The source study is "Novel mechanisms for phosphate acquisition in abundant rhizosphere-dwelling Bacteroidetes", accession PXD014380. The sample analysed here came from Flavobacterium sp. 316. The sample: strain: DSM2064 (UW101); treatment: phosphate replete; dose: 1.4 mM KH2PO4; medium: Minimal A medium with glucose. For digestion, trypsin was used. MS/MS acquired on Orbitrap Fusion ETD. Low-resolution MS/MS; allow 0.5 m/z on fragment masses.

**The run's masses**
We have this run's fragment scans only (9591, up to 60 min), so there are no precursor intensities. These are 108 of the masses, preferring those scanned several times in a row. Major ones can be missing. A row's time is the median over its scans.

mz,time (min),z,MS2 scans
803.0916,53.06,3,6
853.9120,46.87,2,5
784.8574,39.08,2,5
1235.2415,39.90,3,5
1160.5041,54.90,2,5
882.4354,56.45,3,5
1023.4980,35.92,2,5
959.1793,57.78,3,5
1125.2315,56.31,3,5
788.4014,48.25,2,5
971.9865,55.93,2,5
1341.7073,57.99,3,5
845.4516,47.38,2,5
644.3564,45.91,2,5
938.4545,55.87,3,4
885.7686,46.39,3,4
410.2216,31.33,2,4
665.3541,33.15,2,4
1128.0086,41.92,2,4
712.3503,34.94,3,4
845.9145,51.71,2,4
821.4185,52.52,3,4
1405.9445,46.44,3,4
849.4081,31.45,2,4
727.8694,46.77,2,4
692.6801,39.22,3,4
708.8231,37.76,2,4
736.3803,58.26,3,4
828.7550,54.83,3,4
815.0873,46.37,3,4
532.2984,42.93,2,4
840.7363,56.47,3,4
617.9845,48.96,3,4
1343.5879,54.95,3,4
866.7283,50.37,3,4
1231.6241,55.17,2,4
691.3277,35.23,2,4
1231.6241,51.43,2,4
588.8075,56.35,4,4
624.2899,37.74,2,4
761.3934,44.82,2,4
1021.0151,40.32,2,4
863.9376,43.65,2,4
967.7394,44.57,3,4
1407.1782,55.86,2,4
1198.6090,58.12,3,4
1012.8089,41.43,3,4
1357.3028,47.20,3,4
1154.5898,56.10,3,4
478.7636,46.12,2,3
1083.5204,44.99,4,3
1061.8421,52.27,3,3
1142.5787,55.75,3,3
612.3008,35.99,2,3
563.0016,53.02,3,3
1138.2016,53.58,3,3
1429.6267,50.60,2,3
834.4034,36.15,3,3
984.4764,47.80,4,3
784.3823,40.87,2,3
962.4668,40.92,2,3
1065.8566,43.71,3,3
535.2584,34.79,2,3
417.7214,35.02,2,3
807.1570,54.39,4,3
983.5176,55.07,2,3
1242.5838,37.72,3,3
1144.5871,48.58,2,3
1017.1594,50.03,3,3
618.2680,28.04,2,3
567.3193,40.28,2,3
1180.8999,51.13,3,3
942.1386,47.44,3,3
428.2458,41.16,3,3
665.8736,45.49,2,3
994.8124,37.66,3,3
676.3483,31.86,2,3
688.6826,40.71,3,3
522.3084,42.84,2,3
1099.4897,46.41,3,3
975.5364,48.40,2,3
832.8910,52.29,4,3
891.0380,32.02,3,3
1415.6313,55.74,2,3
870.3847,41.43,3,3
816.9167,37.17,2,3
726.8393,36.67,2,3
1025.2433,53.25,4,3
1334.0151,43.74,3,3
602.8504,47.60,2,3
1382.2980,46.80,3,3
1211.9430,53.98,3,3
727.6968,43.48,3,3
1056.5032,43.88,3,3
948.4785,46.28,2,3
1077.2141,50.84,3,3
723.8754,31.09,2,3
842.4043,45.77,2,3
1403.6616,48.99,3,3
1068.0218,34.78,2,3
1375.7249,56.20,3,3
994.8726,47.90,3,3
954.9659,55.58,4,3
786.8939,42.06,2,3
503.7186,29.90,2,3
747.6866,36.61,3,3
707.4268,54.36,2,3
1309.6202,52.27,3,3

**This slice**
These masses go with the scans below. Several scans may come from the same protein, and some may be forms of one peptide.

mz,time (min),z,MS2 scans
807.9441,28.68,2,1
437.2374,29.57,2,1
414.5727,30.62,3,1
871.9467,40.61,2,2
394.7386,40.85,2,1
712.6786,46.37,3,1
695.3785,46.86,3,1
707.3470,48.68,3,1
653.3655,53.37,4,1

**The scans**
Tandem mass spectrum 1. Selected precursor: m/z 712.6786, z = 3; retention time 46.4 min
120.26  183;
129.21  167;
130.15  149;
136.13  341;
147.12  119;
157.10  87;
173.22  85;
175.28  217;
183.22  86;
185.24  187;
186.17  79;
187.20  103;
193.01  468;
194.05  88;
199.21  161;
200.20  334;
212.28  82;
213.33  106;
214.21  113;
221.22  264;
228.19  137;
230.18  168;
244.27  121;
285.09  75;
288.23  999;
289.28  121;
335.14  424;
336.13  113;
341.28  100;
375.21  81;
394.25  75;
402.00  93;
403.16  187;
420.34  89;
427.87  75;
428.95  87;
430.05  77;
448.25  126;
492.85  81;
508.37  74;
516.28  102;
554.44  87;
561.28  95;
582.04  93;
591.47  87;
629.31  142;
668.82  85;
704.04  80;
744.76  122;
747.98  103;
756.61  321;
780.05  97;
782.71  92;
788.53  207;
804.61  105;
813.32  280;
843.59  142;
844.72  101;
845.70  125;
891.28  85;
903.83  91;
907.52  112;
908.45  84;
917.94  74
Peptide matches:
1. GYNIISGGTDNHMM[Oxidation]LIDLR - 55%
2. GYNIISGGTDNHM[Oxidation]MLIDLR - 40%
Localization is not certain.
Peak labels (best match): 136.13 [immonium Y], 157.10 [y1-18], 175.28 [y1], 193.01 [a2], 221.22 [b2], 288.23 [y2], 335.14 [b3], 403.16 [y3], 448.25 [b4], 516.28 [y4], 561.28 [b5], 629.31 [y5], 788.53 [y14^2+], 907.52 [y7]

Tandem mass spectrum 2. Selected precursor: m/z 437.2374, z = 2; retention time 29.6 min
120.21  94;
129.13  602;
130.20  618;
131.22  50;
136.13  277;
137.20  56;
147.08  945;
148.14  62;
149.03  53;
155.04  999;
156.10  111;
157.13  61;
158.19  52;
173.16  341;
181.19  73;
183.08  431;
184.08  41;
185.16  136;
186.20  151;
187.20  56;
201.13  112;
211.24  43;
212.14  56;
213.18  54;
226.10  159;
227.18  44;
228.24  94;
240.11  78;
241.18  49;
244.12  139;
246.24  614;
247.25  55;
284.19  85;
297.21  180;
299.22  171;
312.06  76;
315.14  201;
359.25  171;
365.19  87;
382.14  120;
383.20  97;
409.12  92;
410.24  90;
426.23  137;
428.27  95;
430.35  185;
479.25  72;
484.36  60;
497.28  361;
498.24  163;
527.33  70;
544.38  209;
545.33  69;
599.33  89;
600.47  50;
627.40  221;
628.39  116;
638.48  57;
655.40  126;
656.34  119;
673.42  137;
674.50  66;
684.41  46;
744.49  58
Peptide matches:
1. EAENALVK - 99%
Peak labels: 129.13 [y1-18], 147.08 [y1], 173.16 [a2], 183.08 [b2-18], 201.13 [b2], 228.24 [y2-18], 246.24 [y2], 312.06 [b3-18], 359.25 [y3], 426.23 [b4-18], 428.27 [parent-18^2+], 430.35 [y4], 497.28 [b5-18], 527.33 [y5-17], 544.38 [y5], 545.33 [y5 iso1], 655.40 [y6-18], 673.42 [y6], 674.50 [y6 iso1], 744.49 [y7]

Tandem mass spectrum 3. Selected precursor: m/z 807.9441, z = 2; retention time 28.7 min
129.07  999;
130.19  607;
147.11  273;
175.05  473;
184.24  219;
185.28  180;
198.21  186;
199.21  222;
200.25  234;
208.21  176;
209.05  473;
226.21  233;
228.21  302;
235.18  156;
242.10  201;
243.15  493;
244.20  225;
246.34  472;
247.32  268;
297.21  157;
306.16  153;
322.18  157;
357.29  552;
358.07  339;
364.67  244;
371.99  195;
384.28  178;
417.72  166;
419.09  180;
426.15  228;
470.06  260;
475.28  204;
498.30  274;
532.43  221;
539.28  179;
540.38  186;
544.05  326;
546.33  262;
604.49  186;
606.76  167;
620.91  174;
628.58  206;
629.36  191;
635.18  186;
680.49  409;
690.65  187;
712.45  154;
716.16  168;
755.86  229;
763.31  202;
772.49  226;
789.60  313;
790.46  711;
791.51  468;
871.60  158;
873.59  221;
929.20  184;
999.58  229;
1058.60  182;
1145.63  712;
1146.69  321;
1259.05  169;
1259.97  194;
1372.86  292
Peptide matches:
1. NKNISGKEAENALVK - 99%
Peak labels: 129.07 [y1-18], 147.11 [y1], 226.21 [b2-17], 228.21 [y2-18], 243.15 [b2], 246.34 [y2], 357.29 [b3], 470.06 [b4], 539.28 [b5-18], 540.38 [b5-17], 871.60 [b8], 873.59 [y8], 1058.60 [y10], 1145.63 [y11], 1146.69 [y11 iso1], 1372.86 [y13]

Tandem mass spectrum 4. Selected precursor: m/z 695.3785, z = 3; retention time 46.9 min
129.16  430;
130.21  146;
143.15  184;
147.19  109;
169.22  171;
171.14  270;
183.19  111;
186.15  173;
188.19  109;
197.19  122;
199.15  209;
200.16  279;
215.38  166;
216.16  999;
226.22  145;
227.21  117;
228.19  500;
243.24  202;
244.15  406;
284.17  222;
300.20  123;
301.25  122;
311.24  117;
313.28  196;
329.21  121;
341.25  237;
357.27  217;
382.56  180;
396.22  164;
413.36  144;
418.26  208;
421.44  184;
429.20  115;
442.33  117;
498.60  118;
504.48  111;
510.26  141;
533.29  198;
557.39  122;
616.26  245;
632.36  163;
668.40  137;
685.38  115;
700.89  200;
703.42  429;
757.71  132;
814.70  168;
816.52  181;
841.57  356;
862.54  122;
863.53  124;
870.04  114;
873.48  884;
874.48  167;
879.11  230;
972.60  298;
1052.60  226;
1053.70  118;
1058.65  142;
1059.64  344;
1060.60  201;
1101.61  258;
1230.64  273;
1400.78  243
Peptide matches:
1. GGLILMGKDFPNPQGLTTPK - 90%
Peak labels: 129.16 [y1-18], 147.19 [y1], 200.16 [a3], 226.22 [y2-18], 228.19 [b3], 244.15 [y2], 313.28 [a4], 341.25 [b4], 421.44 [y8^2+], 557.39 [a6], 616.26 [y6], 841.57 [y8], 863.53 [y16-18^2+], 1052.60 [y10], 1053.70 [y10 iso1]

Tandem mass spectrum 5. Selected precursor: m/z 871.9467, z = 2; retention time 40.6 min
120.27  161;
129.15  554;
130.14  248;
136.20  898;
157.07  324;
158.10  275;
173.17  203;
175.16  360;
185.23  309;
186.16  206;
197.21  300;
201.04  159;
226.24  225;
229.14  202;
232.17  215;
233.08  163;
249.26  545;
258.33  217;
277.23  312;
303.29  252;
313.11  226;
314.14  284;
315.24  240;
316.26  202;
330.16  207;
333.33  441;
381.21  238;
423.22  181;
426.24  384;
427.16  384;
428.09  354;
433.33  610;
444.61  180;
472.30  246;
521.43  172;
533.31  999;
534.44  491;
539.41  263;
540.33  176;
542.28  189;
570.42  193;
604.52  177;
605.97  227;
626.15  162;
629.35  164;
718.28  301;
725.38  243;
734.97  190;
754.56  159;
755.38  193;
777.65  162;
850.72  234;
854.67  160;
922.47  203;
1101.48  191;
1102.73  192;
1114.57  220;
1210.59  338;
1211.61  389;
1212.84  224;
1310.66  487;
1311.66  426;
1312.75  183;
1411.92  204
Peptide matches:
1. LYRPVFYGVDAETGR - 99%
Peak labels: 136.20 [immonium Y], 157.07 [y1-18], 175.16 [y1], 232.17 [y2], 249.26 [a2], 277.23 [b2], 333.33 [y3], 433.33 [b3], 533.31 [y5], 605.97 [b10^2+], 629.35 [b5], 922.47 [b7-17], 1114.57 [y10], 1210.59 [b10], 1310.66 [y12], 1311.66 [y12 iso1]

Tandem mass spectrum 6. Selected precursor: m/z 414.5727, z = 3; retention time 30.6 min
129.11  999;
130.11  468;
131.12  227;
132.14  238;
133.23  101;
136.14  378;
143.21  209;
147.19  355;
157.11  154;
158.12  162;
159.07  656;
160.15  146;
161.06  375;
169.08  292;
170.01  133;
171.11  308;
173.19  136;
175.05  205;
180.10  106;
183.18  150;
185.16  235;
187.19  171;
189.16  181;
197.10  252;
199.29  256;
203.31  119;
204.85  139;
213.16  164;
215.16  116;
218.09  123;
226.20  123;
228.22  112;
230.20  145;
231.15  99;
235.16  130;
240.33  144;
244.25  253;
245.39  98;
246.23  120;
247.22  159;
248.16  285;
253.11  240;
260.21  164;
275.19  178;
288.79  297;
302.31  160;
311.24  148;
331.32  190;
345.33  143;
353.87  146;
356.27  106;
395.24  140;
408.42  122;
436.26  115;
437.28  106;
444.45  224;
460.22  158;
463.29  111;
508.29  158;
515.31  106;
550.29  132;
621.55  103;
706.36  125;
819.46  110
Peptide matches:
1. HKGINALIM[Oxidation]TK - 99%
Peak labels: 129.11 [y1-18], 147.19 [y1], 248.16 [y2], 311.24 [y5^2+ or b6^2+], 395.24 [y3], 436.26 [b4], 460.22 [y8^2+], 508.29 [y4], 550.29 [b5]

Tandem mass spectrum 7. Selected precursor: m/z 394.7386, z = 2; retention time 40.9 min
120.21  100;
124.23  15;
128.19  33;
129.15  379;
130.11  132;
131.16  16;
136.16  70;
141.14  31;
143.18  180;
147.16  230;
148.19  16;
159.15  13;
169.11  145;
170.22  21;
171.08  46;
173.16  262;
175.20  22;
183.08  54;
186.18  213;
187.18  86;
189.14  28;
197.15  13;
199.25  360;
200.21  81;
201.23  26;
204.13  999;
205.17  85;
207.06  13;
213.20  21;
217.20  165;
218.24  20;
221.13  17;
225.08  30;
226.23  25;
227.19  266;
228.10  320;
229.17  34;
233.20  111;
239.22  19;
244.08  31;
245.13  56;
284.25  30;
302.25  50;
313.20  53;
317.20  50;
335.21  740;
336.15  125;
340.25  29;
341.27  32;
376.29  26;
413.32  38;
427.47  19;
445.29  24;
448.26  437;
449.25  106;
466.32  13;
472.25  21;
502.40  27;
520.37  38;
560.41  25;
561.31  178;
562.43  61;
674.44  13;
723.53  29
Relative to scan 4, this peptide measures about 1295.65 Da lighter. Shared peaks include that scan's b3, b4 and y1.
Peptide matches:
1. GGLILMGK - 99%
Peak labels: 129.15 [y1-18], 147.16 [y1], 186.18 [y2-18], 204.13 [y2], 228.10 [b3], 313.20 [a4], 317.20 [y3-18], 335.21 [y3], 341.27 [b4], 448.26 [y4], 449.25 [y4 iso1], 561.31 [y5], 562.43 [y5 iso1]

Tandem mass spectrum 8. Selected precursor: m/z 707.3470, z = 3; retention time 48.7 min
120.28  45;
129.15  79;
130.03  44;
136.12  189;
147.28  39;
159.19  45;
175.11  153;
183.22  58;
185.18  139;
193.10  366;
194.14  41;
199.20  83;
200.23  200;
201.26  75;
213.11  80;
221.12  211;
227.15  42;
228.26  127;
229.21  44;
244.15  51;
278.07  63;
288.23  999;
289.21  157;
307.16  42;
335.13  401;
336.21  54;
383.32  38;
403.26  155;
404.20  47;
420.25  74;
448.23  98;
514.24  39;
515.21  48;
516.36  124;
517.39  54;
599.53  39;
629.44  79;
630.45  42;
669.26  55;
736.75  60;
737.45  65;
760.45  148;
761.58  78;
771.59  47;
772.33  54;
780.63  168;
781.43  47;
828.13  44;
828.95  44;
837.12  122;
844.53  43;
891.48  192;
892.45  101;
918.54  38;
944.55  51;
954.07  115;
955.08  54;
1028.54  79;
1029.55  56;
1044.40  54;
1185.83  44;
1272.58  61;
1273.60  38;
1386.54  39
Peptide matches:
1. GYNIISGGTDNHMMLIDLR - 99%
Peak labels: 136.12 [immonium Y], 175.11 [y1], 193.10 [a2], 221.12 [b2], 288.23 [y2], 307.16 [a3], 335.13 [b3], 403.26 [y3], 404.20 [y3 iso1], 448.23 [b4], 516.36 [y4], 517.39 [y4 iso1], 760.45 [y6], 761.58 [y6 iso1], 780.63 [y14^2+], 837.12 [y15^2+], 891.48 [y7], 892.45 [y7 iso1], 1028.54 [y8], 1029.55 [y8 iso1]

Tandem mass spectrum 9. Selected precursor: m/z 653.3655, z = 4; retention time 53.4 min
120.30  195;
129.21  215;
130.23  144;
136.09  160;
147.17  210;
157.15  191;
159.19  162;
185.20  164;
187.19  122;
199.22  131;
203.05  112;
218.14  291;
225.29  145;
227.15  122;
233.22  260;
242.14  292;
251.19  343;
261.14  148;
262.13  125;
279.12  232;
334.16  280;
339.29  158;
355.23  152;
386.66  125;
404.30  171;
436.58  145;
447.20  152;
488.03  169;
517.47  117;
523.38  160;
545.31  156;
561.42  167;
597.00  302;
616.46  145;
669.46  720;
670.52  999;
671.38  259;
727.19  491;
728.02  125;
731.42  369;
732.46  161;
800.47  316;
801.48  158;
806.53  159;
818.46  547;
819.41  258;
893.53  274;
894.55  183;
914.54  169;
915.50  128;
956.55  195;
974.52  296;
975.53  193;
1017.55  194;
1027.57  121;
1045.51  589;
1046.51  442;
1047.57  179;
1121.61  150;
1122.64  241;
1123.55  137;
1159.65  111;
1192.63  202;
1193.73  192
Peptide matches:
1. FRQIADSVGAILFADISHPAGLIAK - 99%
Peak labels: 147.17 [y1], 218.14 [y2], 251.19 [y5^2+], 404.30 [a3], 488.03 [b9^2+], 523.38 [b10^2+], 545.31 [b4], 561.42 [y11^2+], 597.00 [y12^2+], 616.46 [b5], 669.46 [y7], 670.52 [y13^2+], 727.19 [y14^2+ or y22^3+], 731.42 [b6], 732.46 [b6 iso1], 800.47 [b7-18], 801.48 [b7-18 iso1], 806.53 [y8], 818.46 [b7], 819.41 [b7 iso1], 893.53 [y9], 894.55 [y9 iso1], 956.55 [b9-18], 974.52 [b9], 975.53 [b9 iso1], 1017.55 [a10], 1027.57 [b10-18], 1045.51 [b10], 1046.51 [b10 iso1], 1121.61 [y11], 1192.63 [y12], 1193.73 [y12 iso1]

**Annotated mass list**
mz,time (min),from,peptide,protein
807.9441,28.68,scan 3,NKNISGKEAENALVK,glyA
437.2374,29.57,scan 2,EAENALVK,glyA
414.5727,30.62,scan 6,HKGINALIM[Oxidation]TK,Acyl-CoA dehydrogenase (A0ABY0LZF6)
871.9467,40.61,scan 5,LYRPVFYGVDAETGR,glyA
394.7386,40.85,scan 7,GGLILMGK,glyA
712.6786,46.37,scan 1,GYNIISGGTDNHMM[Oxidation]LIDLR (site uncertain),glyA
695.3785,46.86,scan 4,GGLILMGKDFPNPQGLTTPK,glyA
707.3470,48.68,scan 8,GYNIISGGTDNHMMLIDLR,glyA
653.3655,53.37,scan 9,FRQIADSVGAILFADISHPAGLIAK,glyA

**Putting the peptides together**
- Scans 1, 2, 3, 4, 5, 7, 8 and 9: 7 peptides of Serine hydroxymethyltransferase (glyA, A0AAC9GLK1, Flavobacterium anhuiense). These scans cover residues 131-145, 179-203, 229-248 and 312-345 of its 424 residues.